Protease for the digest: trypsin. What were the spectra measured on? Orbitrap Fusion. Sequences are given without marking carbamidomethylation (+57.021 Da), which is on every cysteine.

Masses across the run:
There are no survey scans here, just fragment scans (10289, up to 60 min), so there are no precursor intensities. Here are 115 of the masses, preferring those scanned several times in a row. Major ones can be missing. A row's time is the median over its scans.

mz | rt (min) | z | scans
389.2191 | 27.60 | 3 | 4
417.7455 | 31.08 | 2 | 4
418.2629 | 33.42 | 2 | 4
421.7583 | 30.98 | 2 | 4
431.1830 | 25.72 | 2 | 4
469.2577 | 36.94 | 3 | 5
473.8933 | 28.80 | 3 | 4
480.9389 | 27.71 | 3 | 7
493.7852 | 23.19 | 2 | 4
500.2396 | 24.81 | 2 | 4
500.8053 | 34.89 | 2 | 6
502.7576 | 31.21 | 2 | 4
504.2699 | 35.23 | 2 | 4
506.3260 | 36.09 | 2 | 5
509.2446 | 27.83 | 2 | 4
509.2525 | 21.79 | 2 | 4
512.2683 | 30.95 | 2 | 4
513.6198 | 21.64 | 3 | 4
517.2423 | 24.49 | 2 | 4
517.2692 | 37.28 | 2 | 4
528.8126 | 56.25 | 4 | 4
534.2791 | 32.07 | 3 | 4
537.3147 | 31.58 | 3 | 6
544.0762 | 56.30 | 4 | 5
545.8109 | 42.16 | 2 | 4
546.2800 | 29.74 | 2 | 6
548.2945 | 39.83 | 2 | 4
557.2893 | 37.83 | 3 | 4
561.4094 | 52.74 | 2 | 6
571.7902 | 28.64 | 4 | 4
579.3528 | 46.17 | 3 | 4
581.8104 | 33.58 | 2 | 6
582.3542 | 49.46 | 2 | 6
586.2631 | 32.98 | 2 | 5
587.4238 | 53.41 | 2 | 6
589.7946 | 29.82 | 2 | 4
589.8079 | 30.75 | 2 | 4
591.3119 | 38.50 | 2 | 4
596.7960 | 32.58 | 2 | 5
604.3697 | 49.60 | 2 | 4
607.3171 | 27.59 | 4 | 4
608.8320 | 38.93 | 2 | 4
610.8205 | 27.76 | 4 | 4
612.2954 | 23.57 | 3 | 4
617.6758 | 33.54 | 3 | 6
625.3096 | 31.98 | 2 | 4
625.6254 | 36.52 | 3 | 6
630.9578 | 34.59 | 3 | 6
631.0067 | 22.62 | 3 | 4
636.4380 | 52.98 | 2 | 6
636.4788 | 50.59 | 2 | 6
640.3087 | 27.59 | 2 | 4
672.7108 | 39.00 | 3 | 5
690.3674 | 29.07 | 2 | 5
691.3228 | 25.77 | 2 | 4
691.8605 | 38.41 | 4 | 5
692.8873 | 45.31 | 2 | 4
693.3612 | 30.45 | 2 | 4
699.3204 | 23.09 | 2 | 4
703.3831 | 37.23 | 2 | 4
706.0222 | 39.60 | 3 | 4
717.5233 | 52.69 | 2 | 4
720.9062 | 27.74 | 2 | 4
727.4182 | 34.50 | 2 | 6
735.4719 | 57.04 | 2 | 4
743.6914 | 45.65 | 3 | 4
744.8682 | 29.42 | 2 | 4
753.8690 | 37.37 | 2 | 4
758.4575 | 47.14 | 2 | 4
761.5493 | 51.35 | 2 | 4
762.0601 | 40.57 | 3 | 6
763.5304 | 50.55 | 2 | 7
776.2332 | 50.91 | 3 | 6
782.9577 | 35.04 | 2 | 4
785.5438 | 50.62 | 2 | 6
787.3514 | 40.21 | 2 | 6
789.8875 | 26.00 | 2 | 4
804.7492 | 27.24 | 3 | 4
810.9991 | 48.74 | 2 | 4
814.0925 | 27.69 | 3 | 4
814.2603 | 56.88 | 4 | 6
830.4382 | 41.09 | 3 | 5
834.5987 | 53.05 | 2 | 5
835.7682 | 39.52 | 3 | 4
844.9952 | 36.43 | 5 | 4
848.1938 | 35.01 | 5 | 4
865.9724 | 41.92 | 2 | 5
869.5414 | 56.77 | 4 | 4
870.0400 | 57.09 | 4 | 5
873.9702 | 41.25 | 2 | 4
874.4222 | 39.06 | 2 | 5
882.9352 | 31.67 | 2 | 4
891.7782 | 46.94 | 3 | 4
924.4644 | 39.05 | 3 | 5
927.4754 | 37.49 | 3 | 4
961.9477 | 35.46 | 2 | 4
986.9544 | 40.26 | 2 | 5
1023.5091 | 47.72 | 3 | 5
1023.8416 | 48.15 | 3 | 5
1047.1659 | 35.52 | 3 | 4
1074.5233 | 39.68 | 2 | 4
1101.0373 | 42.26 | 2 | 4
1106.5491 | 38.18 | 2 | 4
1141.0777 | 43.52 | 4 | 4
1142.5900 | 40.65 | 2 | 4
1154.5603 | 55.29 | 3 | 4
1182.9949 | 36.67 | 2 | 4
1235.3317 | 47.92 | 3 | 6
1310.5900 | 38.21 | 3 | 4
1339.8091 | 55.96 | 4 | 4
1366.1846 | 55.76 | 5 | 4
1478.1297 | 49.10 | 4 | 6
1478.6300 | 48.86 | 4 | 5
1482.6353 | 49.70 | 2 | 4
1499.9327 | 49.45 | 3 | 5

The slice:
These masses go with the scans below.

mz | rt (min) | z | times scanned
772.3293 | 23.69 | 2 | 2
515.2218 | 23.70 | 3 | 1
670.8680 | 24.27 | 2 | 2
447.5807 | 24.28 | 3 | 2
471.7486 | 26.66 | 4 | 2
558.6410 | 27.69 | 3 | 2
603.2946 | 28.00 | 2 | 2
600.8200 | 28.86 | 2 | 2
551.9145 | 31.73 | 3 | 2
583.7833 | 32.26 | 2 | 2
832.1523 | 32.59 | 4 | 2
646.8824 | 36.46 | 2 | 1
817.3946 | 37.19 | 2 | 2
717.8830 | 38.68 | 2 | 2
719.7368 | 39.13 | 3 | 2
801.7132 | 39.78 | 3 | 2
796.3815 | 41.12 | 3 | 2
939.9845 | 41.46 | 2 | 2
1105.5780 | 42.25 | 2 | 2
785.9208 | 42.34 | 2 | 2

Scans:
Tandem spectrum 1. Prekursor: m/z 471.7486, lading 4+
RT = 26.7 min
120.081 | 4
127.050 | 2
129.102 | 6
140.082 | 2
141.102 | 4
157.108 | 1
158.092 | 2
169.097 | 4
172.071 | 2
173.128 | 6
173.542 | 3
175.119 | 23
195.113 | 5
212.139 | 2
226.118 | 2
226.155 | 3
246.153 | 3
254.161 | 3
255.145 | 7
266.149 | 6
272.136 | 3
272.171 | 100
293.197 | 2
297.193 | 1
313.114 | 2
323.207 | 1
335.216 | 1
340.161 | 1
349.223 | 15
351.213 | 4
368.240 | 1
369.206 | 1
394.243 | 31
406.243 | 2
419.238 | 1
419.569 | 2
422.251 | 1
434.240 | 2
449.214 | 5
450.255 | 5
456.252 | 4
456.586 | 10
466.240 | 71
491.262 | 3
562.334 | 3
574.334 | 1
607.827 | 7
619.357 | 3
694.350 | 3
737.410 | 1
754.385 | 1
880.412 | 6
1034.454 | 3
Marked peaks:
175.119: y1
272.171: y2
737.410: y6
369.206: y6^2
226.155: b2
323.207: b3
394.243: b4
246.153: b5^2
562.334: b6
619.357: b7
157.108: y1-H2O
158.092: y1-NH3
254.161: y2-H2O
255.145: y2-NH3
141.102: int(PA-CO)
169.097: int(PA)
172.071: int(GN)
195.113: int(PP)
226.118: int(PAG)
266.149: int(PPA)
272.136: int(RD)
340.161: int(PAGN)
351.213: int(PPR)
434.240: int(PPAPA)
466.240: int(DPPR)
491.262: int(PPAPAG)
Top hit: KPPAPAGNGELDPPRDPR, probability 99%

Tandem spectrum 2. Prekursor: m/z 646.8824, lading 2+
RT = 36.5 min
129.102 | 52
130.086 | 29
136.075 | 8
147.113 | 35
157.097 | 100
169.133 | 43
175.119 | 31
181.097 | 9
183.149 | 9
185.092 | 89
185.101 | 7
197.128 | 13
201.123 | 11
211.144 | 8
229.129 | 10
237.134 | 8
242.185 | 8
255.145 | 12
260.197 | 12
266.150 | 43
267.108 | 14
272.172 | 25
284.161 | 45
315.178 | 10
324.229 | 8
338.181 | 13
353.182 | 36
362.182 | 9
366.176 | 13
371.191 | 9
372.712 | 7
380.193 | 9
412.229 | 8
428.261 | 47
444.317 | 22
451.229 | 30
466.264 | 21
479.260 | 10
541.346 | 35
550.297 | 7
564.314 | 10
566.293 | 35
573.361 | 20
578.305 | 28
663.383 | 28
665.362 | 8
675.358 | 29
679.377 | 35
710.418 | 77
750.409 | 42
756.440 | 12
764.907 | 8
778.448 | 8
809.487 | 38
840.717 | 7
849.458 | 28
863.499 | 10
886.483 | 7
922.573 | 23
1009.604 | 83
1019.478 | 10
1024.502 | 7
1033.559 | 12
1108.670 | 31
Marked peaks:
147.113: y1
260.197: y2
444.317: y4
573.361: y5
710.418: y6
809.487: y7
922.573: y8
1009.604: y9
1108.670: y10
185.092: b2
284.161: b3
371.191: b4
1033.559: b10
129.102: y1-H2O
130.086: y1-NH3
242.185: y2-H2O
266.150: b3-H2O
353.182: b4-H2O
466.264: b5-H2O
157.097: a2
169.133: int(PV-CO)
197.128: int(PV)
201.123: int(SL)
237.134: int(VH)
267.108: int(HE)
362.182: int(HEL-H2O)
366.176: int(VHE)
380.193: int(HEL)
451.229: int(HELA)
479.260: int(LVHE)
Top hit: SPVSLVHELALK, probability 99%

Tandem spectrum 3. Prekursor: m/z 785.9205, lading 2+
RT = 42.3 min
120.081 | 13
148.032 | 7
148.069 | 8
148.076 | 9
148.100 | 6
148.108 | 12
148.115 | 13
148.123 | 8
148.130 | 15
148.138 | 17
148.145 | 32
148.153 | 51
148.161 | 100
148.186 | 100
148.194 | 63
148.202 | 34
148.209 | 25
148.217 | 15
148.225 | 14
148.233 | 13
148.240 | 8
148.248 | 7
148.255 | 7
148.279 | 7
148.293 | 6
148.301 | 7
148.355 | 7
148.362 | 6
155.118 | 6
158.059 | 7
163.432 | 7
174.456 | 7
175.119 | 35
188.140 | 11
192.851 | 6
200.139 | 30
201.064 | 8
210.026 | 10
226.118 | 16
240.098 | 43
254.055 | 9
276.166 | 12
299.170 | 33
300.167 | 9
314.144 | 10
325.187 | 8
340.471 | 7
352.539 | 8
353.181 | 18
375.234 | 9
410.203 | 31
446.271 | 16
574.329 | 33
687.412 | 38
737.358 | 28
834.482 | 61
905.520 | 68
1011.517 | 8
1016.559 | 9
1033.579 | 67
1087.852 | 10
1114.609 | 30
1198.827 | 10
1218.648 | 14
Marked peaks:
175.119: y1
276.166: y2
375.234: y3
446.271: y4
574.329: y5
687.412: y6
834.482: y7
905.520: y8
1033.579: y9
1218.648: y11
240.098: b2
353.181: b3
410.203: b4
737.358: b7
1016.559: y9-NH3
325.187: a3
299.170: int(QLG)
314.144: int(GQQ)
120.081: immonium F
Top hit: [-17.0265]-QQLGQQAFLQAVTR, probability 99%

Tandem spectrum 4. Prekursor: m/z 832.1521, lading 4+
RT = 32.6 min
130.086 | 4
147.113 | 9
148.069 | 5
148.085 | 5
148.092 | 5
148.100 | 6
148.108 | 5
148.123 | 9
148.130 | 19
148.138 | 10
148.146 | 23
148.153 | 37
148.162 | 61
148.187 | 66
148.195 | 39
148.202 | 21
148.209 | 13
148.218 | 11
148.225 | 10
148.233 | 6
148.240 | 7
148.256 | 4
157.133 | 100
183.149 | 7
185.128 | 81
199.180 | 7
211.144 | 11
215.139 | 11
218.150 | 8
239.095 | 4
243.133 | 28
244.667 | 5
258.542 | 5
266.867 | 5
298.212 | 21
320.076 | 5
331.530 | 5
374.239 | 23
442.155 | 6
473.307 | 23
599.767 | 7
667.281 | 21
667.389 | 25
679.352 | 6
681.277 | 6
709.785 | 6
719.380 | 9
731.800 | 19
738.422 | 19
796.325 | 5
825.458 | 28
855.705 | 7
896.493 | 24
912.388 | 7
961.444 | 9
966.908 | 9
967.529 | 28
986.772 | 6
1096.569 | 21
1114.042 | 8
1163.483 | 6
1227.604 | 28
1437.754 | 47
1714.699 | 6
Marked peaks:
147.113: y1
218.150: y2
374.239: y4
473.307: y5
667.389: y7
738.422: y8
825.458: y9
896.493: y10
967.529: y11
1096.569: y12
1227.604: y13
1437.754: y15
719.380: y15^2
1114.042: y22^2
185.128: b2
298.212: b3
130.086: y1-NH3
157.133: a2
183.149: int(PL-CO)
211.144: int(PL)
215.139: int(LE-CO)
243.133: int(LE)
Top hit: ALLESGANVEDHNENGHTPLMEAASAGHVGVAK, probability 90%

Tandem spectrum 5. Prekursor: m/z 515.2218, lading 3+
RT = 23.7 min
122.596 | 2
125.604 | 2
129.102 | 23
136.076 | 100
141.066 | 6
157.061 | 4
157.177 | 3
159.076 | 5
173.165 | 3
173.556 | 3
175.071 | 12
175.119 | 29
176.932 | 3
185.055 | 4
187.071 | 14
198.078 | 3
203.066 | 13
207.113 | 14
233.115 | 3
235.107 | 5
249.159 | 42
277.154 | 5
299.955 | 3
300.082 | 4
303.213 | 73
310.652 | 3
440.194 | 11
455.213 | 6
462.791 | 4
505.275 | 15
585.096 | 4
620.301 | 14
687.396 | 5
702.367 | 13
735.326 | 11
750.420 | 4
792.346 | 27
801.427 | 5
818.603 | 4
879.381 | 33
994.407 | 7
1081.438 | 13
Marked peaks:
175.119: y1
303.213: y2
505.275: y4
620.301: y5
310.652: y5^2
735.326: y6
792.346: y7
879.381: y8
440.194: y8^2
994.407: y9
1081.438: y10
277.154: b2
249.159: a2
159.076: int(AD-CO)
175.071: int(DS-CO)
185.055: int(DS-H2O)
187.071: int(AD)
203.066: int(DS)
207.113: int(YA-CO)
235.107: int(YA)
136.076: immonium Y
Top hit: LYADSDSGDDSDKR, probability 99%

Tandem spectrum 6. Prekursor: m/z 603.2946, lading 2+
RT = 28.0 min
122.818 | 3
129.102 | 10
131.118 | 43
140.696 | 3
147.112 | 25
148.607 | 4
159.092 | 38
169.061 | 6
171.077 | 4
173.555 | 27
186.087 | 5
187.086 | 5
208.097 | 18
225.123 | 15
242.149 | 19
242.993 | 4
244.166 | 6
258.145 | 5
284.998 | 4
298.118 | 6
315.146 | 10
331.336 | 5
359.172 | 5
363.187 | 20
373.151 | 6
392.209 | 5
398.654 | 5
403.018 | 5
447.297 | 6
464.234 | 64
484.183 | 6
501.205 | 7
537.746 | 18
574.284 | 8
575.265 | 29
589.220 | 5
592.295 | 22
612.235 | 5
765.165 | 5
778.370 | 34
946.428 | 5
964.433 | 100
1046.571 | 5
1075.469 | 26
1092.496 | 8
Marked peaks:
147.112: y1
363.187: y3
464.234: y4
592.295: y5
778.370: y6
964.433: y8
1092.496: y9
242.149: b2
129.102: y1-H2O
258.145: y2-H2O
574.284: y5-H2O
575.265: y5-NH3
946.428: y8-H2O
1075.469: y9-NH3
537.746: y9-H2O^2
225.123: b2-NH3
186.087: int(QG)
315.146: int(WQ)
373.151: int(GEW)
501.205: int(QGEW)
159.092: immonium W
Top hit: IQGEWQTSEK, probability 99%

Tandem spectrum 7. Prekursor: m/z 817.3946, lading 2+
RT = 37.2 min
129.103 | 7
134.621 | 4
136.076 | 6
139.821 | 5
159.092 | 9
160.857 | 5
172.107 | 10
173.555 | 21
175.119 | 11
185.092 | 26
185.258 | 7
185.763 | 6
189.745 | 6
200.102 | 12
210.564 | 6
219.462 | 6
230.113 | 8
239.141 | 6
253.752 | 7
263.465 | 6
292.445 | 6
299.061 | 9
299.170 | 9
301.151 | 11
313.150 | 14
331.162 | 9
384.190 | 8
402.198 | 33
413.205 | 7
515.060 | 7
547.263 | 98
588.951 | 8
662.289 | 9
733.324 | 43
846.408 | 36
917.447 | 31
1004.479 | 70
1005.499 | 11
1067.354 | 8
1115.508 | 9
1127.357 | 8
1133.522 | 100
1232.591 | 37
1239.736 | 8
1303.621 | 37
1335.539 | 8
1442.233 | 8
Marked peaks:
175.119: y1
547.263: y4
662.289: y5
733.324: y6
846.408: y7
917.447: y8
1004.479: y9
1133.522: y10
1232.591: y11
1303.621: y12
331.162: b3
402.198: b4
1115.508: y10-H2O
185.092: b2-H2O
313.150: b3-H2O
384.190: b4-H2O
172.107: int(QA-CO)
200.102: int(QA)
230.113: int(TQ)
299.170: int(QAV)
301.151: int(TQA)
159.092: immonium W
Top hit: TTQAVESALADGWER, probability 99%

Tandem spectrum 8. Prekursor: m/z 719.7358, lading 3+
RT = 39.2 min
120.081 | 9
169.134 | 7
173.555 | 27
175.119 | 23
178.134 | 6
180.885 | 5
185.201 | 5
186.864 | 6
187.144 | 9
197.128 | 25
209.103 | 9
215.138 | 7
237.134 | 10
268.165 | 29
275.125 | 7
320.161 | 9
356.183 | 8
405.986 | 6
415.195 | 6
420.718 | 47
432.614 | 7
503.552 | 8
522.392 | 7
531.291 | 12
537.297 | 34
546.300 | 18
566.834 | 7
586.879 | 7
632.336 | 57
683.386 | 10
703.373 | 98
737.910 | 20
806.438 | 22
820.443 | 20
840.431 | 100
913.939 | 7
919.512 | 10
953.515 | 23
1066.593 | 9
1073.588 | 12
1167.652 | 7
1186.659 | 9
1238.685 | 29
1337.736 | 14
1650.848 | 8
Marked peaks:
175.119: y1
531.291: y4
632.336: y5
703.373: y6
840.431: y7
420.718: y7^2
953.515: y8
1066.593: y9
1167.652: y10
1238.685: y11
1337.736: y12
737.910: y13^2
806.438: y14^2
215.138: b2
683.386: b6
820.443: b7
919.512: b8
546.300: b10^2
415.195: y3-NH3
197.128: b2-H2O
268.165: b3-H2O
1073.588: b10-H2O
537.297: b10-H2O^2
1186.659: b11-H2O
187.144: a2
209.103: int(HA)
237.134: int(HV)
275.125: int(HH)
320.161: int(TAF)
120.081: immonium F
Top hit: LTAFLHHVATLIHATVQER, probability 99%

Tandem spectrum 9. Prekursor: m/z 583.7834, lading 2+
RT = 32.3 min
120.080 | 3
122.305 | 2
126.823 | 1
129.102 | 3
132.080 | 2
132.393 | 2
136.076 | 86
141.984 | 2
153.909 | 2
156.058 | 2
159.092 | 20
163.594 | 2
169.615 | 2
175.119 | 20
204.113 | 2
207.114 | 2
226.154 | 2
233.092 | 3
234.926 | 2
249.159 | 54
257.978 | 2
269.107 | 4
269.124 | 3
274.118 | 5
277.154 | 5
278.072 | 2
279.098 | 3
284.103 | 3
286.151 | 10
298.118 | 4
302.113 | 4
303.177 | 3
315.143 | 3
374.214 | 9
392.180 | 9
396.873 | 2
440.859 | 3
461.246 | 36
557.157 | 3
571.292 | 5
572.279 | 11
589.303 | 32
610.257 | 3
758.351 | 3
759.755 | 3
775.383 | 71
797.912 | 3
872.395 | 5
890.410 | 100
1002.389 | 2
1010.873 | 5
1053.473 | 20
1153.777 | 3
Marked peaks:
175.119: y1
303.177: y2
374.214: y3
461.246: y4
589.303: y5
775.383: y6
890.410: y7
1053.473: y8
277.154: b2
392.180: b3
286.151: y2-NH3
571.292: y5-H2O
572.279: y5-NH3
758.351: y6-NH3
872.395: y7-H2O
249.159: a2
274.118: int(DW-CO)
279.098: int(YD)
302.113: int(DW)
315.143: int(WQ)
136.076: immonium Y
159.092: immonium W
Top hit: LYDWQSAQR, probability 99%

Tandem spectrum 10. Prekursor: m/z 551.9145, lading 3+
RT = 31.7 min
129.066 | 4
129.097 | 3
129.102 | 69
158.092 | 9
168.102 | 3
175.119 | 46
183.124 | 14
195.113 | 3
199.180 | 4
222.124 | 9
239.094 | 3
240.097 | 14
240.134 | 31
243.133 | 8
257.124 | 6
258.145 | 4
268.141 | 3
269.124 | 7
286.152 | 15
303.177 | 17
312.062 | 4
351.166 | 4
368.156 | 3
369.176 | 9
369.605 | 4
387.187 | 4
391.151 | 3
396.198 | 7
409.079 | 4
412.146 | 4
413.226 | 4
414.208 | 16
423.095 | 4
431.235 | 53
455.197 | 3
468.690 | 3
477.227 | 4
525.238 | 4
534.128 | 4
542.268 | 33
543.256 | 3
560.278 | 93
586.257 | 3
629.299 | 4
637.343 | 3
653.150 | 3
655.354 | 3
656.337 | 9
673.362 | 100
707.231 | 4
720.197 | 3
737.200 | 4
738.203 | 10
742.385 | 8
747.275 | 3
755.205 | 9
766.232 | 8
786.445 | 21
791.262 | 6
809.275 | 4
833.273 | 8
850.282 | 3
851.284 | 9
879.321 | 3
Marked peaks:
175.119: y1
303.177: y2
431.235: y3
560.278: y4
673.362: y5
786.445: y6
258.145: b2
387.187: b3
755.205: b6
158.092: y1-NH3
286.152: y2-NH3
413.226: y3-H2O
414.208: y3-NH3
542.268: y4-H2O
543.256: y4-NH3
655.354: y5-H2O
656.337: y5-NH3
240.134: b2-H2O
369.176: b3-H2O
737.200: b6-H2O
850.282: b7-H2O
243.133: int(LE)
257.124: int(QQ)
Top hit: EKEEADLLLEQQR + an iron(III) ion in place of three protons (+52.911 Da) (site open), probability 90%

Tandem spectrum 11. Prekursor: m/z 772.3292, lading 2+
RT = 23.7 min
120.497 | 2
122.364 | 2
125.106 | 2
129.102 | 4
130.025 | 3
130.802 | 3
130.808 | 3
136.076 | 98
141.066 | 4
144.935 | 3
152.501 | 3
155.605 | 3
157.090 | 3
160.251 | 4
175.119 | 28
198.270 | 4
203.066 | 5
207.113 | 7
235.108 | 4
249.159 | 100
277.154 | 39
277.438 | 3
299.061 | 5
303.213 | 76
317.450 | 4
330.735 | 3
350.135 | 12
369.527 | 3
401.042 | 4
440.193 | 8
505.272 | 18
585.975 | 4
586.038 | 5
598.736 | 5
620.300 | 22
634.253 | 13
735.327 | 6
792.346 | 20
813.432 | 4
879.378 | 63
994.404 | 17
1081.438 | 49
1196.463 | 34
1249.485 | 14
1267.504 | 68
Same neutral mass as scan 5, in a different charge state and at about the same time. Recurring here: that scan's y4, y5, y6, y7, y8, y8^2, y9 and y10.
Marked peaks:
175.119: y1
303.213: y2
505.272: y4
620.300: y5
735.327: y6
792.346: y7
879.378: y8
440.193: y8^2
994.404: y9
1081.438: y10
1196.463: y11
598.736: y11^2
1267.504: y12
634.253: y12^2
277.154: b2
1249.485: y12-H2O
249.159: a2
203.066: int(DS)
207.113: int(YA-CO)
235.108: int(YA)
350.135: int(YAD)
136.076: immonium Y
Top hit: LYADSDSGDDSDKR, probability 99%

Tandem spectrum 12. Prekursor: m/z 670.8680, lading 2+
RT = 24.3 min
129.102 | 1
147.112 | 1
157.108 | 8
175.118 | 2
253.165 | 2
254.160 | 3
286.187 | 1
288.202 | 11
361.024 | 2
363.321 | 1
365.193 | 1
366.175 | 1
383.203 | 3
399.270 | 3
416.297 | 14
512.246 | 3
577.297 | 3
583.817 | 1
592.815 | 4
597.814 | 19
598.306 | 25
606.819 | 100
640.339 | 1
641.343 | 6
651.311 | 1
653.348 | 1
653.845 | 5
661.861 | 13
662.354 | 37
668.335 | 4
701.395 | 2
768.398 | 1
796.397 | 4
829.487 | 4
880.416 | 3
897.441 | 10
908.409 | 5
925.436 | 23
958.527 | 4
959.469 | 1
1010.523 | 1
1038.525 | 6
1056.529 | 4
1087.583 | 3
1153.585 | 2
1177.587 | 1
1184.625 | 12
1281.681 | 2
Marked peaks:
147.112: y1
416.297: y3
829.487: y7
958.527: y8
1184.625: y10
592.815: y10^2
254.160: b2
383.203: b3
512.246: b4
668.335: b6
796.397: b7
925.436: b8
1038.525: b9
597.814: b10^2
129.102: y1-H2O
286.187: y2-NH3
399.270: y3-NH3
583.817: y10-H2O^2
365.193: b3-H2O
366.175: b3-NH3
651.311: b6-NH3
908.409: b8-NH3
1177.587: b10-NH3
640.339: a6
768.398: a7
897.441: a8
1010.523: a9
661.861: precursor-H2O^2
662.354: precursor-NH3^2
Top hit: RPEEGVQELRK, probability 99%

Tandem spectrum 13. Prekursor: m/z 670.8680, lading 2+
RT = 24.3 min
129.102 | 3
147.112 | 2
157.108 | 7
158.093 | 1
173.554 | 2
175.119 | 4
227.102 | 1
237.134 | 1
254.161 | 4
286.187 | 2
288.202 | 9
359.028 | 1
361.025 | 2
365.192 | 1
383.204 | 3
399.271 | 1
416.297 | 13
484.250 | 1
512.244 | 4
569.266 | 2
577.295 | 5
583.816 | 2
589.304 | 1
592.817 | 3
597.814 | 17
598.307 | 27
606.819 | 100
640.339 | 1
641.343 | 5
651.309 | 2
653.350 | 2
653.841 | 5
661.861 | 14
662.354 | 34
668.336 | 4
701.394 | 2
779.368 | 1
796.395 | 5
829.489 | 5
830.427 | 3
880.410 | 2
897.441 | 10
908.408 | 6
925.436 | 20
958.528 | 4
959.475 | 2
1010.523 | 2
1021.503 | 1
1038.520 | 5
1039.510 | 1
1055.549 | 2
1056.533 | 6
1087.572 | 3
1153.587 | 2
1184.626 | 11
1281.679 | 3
The same precursor as scan 12 and at about the same time. The peaks in common include scan 12's b9, b10^2, y1, y3, y7, y8, y10 and y10^2.
Marked peaks:
147.112: y1
416.297: y3
829.489: y7
958.528: y8
1087.572: y9
1184.626: y10
592.817: y10^2
254.161: b2
383.204: b3
512.244: b4
569.266: b5
668.336: b6
796.395: b7
925.436: b8
1038.520: b9
597.814: b10^2
129.102: y1-H2O
286.187: y2-NH3
399.271: y3-NH3
583.816: y10-H2O^2
237.134: b2-NH3
365.192: b3-H2O
651.309: b6-NH3
779.368: b7-NH3
908.408: b8-NH3
589.304: b10-NH3^2
484.250: a4
640.339: a6
897.441: a8
1010.523: a9
661.861: precursor-H2O^2
662.354: precursor-NH3^2
227.102: int(PE)
Top hit: RPEEGVQELRK, probability 99%

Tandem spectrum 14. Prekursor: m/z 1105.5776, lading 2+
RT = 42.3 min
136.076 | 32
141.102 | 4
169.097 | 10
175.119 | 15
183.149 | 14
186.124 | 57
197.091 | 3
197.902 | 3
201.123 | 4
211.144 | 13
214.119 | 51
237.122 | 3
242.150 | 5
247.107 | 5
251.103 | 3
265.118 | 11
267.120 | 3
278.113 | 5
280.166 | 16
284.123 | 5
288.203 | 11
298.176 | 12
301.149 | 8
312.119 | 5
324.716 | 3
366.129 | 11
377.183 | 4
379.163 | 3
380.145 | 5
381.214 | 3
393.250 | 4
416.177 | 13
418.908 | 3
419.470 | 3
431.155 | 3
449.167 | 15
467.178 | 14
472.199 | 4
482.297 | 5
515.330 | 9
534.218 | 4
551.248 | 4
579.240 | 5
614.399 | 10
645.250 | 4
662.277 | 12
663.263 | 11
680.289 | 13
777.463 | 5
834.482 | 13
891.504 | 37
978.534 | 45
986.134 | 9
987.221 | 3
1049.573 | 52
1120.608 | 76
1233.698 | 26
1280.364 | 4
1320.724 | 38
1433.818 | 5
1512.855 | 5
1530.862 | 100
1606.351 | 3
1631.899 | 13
Marked peaks:
175.119: y1
288.203: y2
515.330: y4
614.399: y5
777.463: y6
834.482: y7
891.504: y8
978.534: y9
1049.573: y10
1120.608: y11
1233.698: y12
1320.724: y13
1433.818: y14
1530.862: y15
1631.899: y16
214.119: b2
301.149: b3
416.177: b4
579.240: b5
680.289: b6
1512.855: y15-H2O
197.091: b2-NH3
284.123: b3-NH3
662.277: b6-H2O
663.263: b6-NH3
186.124: a2
551.248: a5
183.149: int(PL-CO)
201.123: int(LS)
211.144: int(PL)
237.122: int(YT-CO)
247.107: int(YT-H2O)
265.118: int(YT)
278.113: int(GGY)
280.166: int(PLS-H2O)
298.176: int(PLS)
366.129: int(SDY)
377.183: int(YVN)
380.145: int(DYT)
467.178: int(SDYT)
482.297: int(PLSLA)
136.076: immonium Y
Top hit: NVSDYTPLSLAASGGYVNIIR, probability 99%

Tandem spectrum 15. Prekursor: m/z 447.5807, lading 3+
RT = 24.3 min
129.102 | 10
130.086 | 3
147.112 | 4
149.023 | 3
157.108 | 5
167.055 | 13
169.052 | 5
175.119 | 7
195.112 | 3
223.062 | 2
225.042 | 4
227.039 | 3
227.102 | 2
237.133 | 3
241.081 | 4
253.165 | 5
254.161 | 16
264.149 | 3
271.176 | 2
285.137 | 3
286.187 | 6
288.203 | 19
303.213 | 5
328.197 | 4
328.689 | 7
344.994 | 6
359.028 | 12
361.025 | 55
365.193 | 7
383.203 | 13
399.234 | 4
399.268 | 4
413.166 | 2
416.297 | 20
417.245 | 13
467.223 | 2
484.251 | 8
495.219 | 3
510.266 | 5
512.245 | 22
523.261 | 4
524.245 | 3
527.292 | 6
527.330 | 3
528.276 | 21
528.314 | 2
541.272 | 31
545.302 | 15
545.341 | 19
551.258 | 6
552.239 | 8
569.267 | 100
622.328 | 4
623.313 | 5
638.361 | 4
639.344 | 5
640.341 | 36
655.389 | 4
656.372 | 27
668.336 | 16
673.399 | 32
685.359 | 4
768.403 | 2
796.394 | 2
Same neutral mass as scan 12, at another charge and at about the same time. Recurring here: that scan's b2, b3, b4, b6, b7, y1 and y3.
Marked peaks:
147.112: y1
303.213: y2
416.297: y3
545.341: y4
673.399: y5
254.161: b2
383.203: b3
512.245: b4
569.267: b5
285.137: b5^2
668.336: b6
796.394: b7
129.102: y1-H2O
130.086: y1-NH3
286.187: y2-NH3
399.268: y3-NH3
527.330: y4-H2O
528.314: y4-NH3
655.389: y5-H2O
656.372: y5-NH3
328.197: y5-H2O^2
328.689: y5-NH3^2
237.133: b2-NH3
365.193: b3-H2O
495.219: b4-NH3
551.258: b5-H2O
552.239: b5-NH3
484.251: a4
541.272: a5
640.341: a6
768.403: a7
227.102: int(PE)
399.234: int(ELR)
413.166: int(PEEG)
527.292: int(QELR)
Top hit: RPEEGVQELRK, probability 99%

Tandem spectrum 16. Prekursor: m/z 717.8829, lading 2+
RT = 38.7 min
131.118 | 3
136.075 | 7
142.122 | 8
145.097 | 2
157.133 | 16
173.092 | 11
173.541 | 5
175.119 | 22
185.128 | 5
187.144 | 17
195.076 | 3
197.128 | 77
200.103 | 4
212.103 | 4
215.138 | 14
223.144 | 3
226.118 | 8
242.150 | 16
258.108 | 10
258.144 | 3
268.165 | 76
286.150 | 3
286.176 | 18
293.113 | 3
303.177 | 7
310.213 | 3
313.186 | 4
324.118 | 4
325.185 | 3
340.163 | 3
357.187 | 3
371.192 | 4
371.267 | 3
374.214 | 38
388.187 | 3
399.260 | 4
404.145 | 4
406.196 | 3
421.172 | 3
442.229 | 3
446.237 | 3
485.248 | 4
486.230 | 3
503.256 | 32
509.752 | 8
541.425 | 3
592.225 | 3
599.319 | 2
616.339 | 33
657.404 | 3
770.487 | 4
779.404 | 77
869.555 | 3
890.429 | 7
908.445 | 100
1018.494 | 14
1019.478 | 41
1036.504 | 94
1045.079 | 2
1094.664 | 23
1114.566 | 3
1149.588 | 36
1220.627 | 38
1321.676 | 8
Marked peaks:
175.119: y1
303.177: y2
374.214: y3
503.256: y4
616.339: y5
779.404: y6
908.445: y7
1036.504: y8
1149.588: y9
1220.627: y10
1321.676: y11
215.138: b2
286.176: b3
399.260: b4
286.150: y2-NH3
357.187: y3-NH3
485.248: y4-H2O
486.230: y4-NH3
599.319: y5-NH3
890.429: y7-H2O
1018.494: y8-H2O
1019.478: y8-NH3
509.752: y8-H2O^2
197.128: b2-H2O
268.165: b3-H2O
1114.566: b10-H2O
187.144: a2
371.267: a4
145.097: int(TA-CO)
157.133: int(AL-CO)
173.092: int(TA)
185.128: int(AL)
200.103: int(AQ)
242.150: int(LQ)
258.108: int(QE)
293.113: int(EY)
313.186: int(ALQ)
371.192: int(LQE)
388.187: int(EYI-H2O)
406.196: int(EYI)
421.172: int(QEY)
442.229: int(ALQE)
136.075: immonium Y
Top hit: LTALQEYIEAQR, probability 99%

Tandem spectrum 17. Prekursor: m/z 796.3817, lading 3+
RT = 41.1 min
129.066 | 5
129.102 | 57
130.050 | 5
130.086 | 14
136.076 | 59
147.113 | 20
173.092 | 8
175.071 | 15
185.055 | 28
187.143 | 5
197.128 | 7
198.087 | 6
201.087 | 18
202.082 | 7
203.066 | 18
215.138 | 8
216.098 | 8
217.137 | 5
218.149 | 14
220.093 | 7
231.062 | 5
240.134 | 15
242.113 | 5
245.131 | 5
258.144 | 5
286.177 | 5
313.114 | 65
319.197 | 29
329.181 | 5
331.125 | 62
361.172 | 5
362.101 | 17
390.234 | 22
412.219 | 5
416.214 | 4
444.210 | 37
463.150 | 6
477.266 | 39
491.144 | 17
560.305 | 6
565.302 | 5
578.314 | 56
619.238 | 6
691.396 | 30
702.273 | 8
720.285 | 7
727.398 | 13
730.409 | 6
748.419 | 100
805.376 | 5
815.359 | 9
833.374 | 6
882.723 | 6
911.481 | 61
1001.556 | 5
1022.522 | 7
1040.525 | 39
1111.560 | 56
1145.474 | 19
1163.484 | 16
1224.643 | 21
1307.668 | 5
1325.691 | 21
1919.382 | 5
Marked peaks:
147.113: y1
218.149: y2
319.197: y3
390.234: y4
477.266: y5
578.314: y6
691.396: y7
748.419: y8
911.481: y9
1040.525: y10
1111.560: y11
1224.643: y12
1325.691: y13
727.398: y14^2
203.066: b2
331.125: b3
444.210: b4
1163.484: b10
129.102: y1-H2O
130.086: y1-NH3
560.305: y6-H2O
730.409: y8-H2O
1022.522: y10-H2O
185.055: b2-H2O
313.114: b3-H2O
1145.474: b10-H2O
175.071: a2
416.214: a4
173.092: int(AT)
187.143: int(TL-CO)
197.128: int(TL-H2O)
198.087: int(SQ-H2O)
201.087: int(AE)
215.138: int(TL)
216.098: int(SQ)
217.137: int(LM-CO)
231.062: int(DD)
240.134: int(EK-H2O)
245.131: int(LM)
258.144: int(EK)
286.177: int(TLA)
329.181: int(SQL)
361.172: int(TSAT)
362.101: int(MDD)
491.144: int(MDDE)
136.076: immonium Y
Top hit: DSQLMDDEKTLAEYGLTSATAK, probability 99%

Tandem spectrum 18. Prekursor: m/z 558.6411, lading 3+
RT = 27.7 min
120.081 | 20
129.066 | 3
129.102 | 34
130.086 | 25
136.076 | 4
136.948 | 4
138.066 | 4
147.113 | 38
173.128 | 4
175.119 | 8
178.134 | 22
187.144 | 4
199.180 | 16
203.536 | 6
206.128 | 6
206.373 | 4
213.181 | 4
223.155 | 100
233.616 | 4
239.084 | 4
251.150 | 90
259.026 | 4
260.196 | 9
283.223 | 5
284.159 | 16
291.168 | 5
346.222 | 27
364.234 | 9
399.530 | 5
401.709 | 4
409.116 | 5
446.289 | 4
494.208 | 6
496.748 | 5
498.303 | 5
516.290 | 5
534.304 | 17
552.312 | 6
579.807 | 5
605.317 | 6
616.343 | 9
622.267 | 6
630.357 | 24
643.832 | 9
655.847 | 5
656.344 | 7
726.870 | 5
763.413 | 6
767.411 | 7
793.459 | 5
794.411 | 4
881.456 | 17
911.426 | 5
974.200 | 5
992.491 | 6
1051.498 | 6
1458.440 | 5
Marked peaks:
147.113: y1
260.196: y2
630.357: y5
767.411: y6
881.456: y7
605.317: y10^2
655.847: y11^2
251.150: b2
364.234: b3
552.312: b5
793.459: b7
579.807: b10^2
643.832: b11^2
129.102: y1-H2O
130.086: y1-NH3
498.303: y4-H2O
992.491: y8-NH3
496.748: y8-NH3^2
346.222: b3-H2O
534.304: b5-H2O
223.155: a2
494.208: int(QNHN)
656.344: y11^2 iso1
Top hit: HLITSLQNHNQQLK, probability 99%

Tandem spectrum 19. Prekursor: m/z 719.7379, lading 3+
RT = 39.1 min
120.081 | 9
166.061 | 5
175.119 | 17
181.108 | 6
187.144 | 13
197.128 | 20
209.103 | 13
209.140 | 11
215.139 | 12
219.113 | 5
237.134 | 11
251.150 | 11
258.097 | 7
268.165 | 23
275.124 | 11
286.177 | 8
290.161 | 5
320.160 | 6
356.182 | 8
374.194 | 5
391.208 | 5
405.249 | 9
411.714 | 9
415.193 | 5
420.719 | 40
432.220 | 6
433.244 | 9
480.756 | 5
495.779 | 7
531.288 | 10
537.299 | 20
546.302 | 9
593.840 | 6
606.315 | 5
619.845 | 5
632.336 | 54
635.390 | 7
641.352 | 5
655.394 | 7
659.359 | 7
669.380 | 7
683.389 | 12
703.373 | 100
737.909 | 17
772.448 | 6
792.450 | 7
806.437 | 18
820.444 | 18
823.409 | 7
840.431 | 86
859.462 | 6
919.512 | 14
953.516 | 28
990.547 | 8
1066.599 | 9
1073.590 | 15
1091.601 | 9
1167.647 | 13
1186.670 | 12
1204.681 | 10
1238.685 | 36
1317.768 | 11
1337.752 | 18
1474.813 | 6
Same precursor as scan 8 and at about the same time. Shared peaks include that scan's y7^2, y8, y9, y10, y11, y12, y13^2 and y14^2.
Marked peaks:
175.119: y1
432.220: y3
531.288: y4
632.336: y5
703.373: y6
840.431: y7
420.719: y7^2
953.516: y8
1066.599: y9
1167.647: y10
1238.685: y11
619.845: y11^2
1337.752: y12
669.380: y12^2
1474.813: y13
737.909: y13^2
806.437: y14^2
215.139: b2
286.177: b3
433.244: b4
683.389: b6
820.444: b7
919.512: b8
990.547: b9
495.779: b9^2
1091.601: b10
546.302: b10^2
1204.681: b11
1317.768: b12
415.193: y3-NH3
823.409: y7-NH3
411.714: y7-H2O^2
197.128: b2-H2O
268.165: b3-H2O
1073.590: b10-H2O
537.299: b10-H2O^2
1186.670: b11-H2O
593.840: b11-H2O^2
187.144: a2
405.249: a4
655.394: a6
792.450: a7
181.108: int(HA-CO)
209.103: int(HA)
209.140: int(HV-CO)
219.113: int(AF)
237.134: int(HV)
251.150: int(LH)
275.124: int(HH)
320.160: int(TAF)
374.194: int(HHV)
120.081: immonium F
Top hit: LTAFLHHVATLIHATVQER, probability 99%

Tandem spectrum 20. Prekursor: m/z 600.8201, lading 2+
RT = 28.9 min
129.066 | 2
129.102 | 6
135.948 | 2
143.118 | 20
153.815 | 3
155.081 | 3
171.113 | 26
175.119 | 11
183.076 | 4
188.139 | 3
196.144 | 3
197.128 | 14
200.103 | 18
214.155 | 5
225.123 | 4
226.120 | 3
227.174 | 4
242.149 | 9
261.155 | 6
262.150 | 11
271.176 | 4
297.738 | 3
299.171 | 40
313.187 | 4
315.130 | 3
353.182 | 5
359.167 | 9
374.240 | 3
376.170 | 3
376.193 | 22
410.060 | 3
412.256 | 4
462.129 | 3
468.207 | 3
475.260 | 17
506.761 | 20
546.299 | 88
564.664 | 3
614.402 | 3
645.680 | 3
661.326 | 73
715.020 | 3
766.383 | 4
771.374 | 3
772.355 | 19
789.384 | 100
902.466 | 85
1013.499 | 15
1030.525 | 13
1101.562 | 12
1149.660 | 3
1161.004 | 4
Marked peaks:
175.119: y1
262.150: y2
376.193: y3
475.260: y4
546.299: y5
661.326: y6
789.384: y7
902.466: y8
1030.525: y9
1101.562: y10
171.113: b2
299.171: b3
412.256: b4
359.167: y3-NH3
771.374: y7-H2O
772.355: y7-NH3
1013.499: y9-NH3
506.761: y9-H2O^2
143.118: a2
271.176: a3
200.103: int(AQ)
214.155: int(QL-CO)
242.149: int(QL)
313.187: int(AQL)
315.130: int(QDA)
Top hit: VAQLQDAVNSR, probability 99%

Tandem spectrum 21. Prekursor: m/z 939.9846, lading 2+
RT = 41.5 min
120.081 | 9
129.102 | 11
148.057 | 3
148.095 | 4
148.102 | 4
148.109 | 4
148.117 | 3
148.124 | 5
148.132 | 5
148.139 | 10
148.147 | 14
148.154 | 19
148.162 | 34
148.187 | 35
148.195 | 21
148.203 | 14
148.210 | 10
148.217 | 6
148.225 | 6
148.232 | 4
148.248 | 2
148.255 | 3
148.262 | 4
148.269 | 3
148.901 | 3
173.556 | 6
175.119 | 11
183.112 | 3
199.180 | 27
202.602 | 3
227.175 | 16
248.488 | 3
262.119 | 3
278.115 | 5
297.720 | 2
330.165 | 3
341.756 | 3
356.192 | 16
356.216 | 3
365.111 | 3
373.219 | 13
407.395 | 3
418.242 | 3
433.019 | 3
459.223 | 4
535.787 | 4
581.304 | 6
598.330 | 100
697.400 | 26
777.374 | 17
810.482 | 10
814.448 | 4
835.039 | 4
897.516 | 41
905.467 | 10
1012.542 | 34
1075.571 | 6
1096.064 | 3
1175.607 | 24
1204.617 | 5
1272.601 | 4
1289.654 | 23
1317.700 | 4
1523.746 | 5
Marked peaks:
175.119: y1
373.219: y3
598.330: y5
697.400: y6
810.482: y7
897.516: y8
1012.542: y9
1175.607: y10
1289.654: y11
1523.746: y13
227.175: b2
356.216: b3
356.192: y3-NH3
581.304: y5-NH3
199.180: a2
262.119: int(FN)
278.115: int(NY)
330.165: int(LES)
120.081: immonium F
Top hit: LLESFNYDSIVPQPTR, probability 99%

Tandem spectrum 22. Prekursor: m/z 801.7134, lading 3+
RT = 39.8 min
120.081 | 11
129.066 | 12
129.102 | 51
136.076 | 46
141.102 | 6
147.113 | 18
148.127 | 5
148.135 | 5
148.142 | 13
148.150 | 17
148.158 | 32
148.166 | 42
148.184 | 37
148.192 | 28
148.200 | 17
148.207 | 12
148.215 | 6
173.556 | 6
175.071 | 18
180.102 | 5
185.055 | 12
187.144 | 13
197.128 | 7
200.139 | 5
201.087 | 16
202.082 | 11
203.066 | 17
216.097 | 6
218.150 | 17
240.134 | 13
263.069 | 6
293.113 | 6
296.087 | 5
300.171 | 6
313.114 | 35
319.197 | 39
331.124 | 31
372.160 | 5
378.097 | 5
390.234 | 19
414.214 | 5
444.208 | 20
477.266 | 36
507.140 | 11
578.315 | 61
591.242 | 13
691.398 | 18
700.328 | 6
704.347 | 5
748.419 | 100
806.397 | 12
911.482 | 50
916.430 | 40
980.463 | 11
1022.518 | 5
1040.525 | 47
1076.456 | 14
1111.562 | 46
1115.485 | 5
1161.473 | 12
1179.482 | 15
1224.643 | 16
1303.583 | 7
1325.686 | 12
Compared with scan 17, the neutral mass is about 16.00 Da heavier. Shared peaks include scan 17's y6, y7, y8, y9, y10, y11, y12 and y13. Moved by the same mass: scan 17's b10 to 1179.482.
Marked peaks:
147.113: y1
218.150: y2
319.197: y3
390.234: y4
477.266: y5
578.315: y6
691.398: y7
748.419: y8
911.482: y9
1040.525: y10
1111.562: y11
1224.643: y12
1325.686: y13
980.463: y18^2
203.066: b2
331.124: b3
444.208: b4
591.242: b5
1179.482: b10
129.102: y1-H2O
200.139: y2-H2O
1022.518: y10-H2O
185.055: b2-H2O
313.114: b3-H2O
1115.485: b10-CH4SO
1161.473: b10-H2O
175.071: a2
201.087: int(AE)
216.097: int(SQ)
263.069: int(M[+15.9949]D)
293.113: int(EY)
378.097: int(M[+15.9949]DD)
507.140: int(M[+15.9949]DDE)
136.076: immonium Y
Top hit: DSQLM[+15.9949]DDEKTLAEYGLTSATAK, probability 99%

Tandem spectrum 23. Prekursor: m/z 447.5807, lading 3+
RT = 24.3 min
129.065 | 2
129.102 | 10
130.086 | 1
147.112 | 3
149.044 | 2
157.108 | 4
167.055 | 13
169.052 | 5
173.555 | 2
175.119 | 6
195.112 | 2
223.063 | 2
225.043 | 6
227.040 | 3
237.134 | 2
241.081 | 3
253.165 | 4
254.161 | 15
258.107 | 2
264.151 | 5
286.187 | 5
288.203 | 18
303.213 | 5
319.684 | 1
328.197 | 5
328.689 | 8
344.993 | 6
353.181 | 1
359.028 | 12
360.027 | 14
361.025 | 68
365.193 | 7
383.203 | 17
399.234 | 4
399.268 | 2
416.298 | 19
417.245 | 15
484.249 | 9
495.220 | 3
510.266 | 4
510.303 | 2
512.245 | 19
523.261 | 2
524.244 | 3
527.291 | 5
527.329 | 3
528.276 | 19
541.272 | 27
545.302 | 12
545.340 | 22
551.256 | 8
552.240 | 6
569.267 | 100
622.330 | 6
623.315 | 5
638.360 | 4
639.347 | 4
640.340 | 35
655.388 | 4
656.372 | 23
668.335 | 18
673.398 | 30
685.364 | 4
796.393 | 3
The same precursor as scan 15 and at about the same time. The peaks in common include scan 15's b5, b6, b7, y1, y2, y3, y4 and y5.
Marked peaks:
147.112: y1
303.213: y2
416.298: y3
545.340: y4
673.398: y5
254.161: b2
383.203: b3
512.245: b4
569.267: b5
668.335: b6
796.393: b7
129.102: y1-H2O
130.086: y1-NH3
286.187: y2-NH3
399.268: y3-NH3
527.329: y4-H2O
655.388: y5-H2O
656.372: y5-NH3
328.197: y5-H2O^2
328.689: y5-NH3^2
237.134: b2-NH3
365.193: b3-H2O
495.220: b4-NH3
551.256: b5-H2O
552.240: b5-NH3
484.249: a4
541.272: a5
640.340: a6
258.107: int(QE)
399.234: int(ELR)
527.291: int(QELR)
Top hit: RPEEGVQELRK, probability 99%

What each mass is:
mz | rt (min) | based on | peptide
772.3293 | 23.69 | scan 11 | LYADSDSGDDSDKR
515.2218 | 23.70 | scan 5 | LYADSDSGDDSDKR
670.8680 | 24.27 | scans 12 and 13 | RPEEGVQELRK
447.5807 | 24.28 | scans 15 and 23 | RPEEGVQELRK
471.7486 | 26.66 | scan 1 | KPPAPAGNGELDPPRDPR
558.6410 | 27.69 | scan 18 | HLITSLQNHNQQLK
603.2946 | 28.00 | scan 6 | IQGEWQTSEK
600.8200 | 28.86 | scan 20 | VAQLQDAVNSR
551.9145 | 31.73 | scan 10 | EKEEADLLLEQQR + an iron(III) ion in place of three protons (+52.911 Da) (site open)
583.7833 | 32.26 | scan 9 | LYDWQSAQR
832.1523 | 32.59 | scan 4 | ALLESGANVEDHNENGHTPLMEAASAGHVGVAK
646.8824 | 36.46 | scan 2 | SPVSLVHELALK
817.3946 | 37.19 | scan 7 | TTQAVESALADGWER
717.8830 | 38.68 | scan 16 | LTALQEYIEAQR
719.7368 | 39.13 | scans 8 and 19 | LTAFLHHVATLIHATVQER
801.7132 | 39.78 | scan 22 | DSQLM[+15.9949]DDEKTLAEYGLTSATAK
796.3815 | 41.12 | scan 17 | DSQLMDDEKTLAEYGLTSATAK
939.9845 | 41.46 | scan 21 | LLESFNYDSIVPQPTR
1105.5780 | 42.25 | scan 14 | NVSDYTPLSLAASGGYVNIIR
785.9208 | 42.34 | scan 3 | [-17.0265]-QQLGQQAFLQAVTR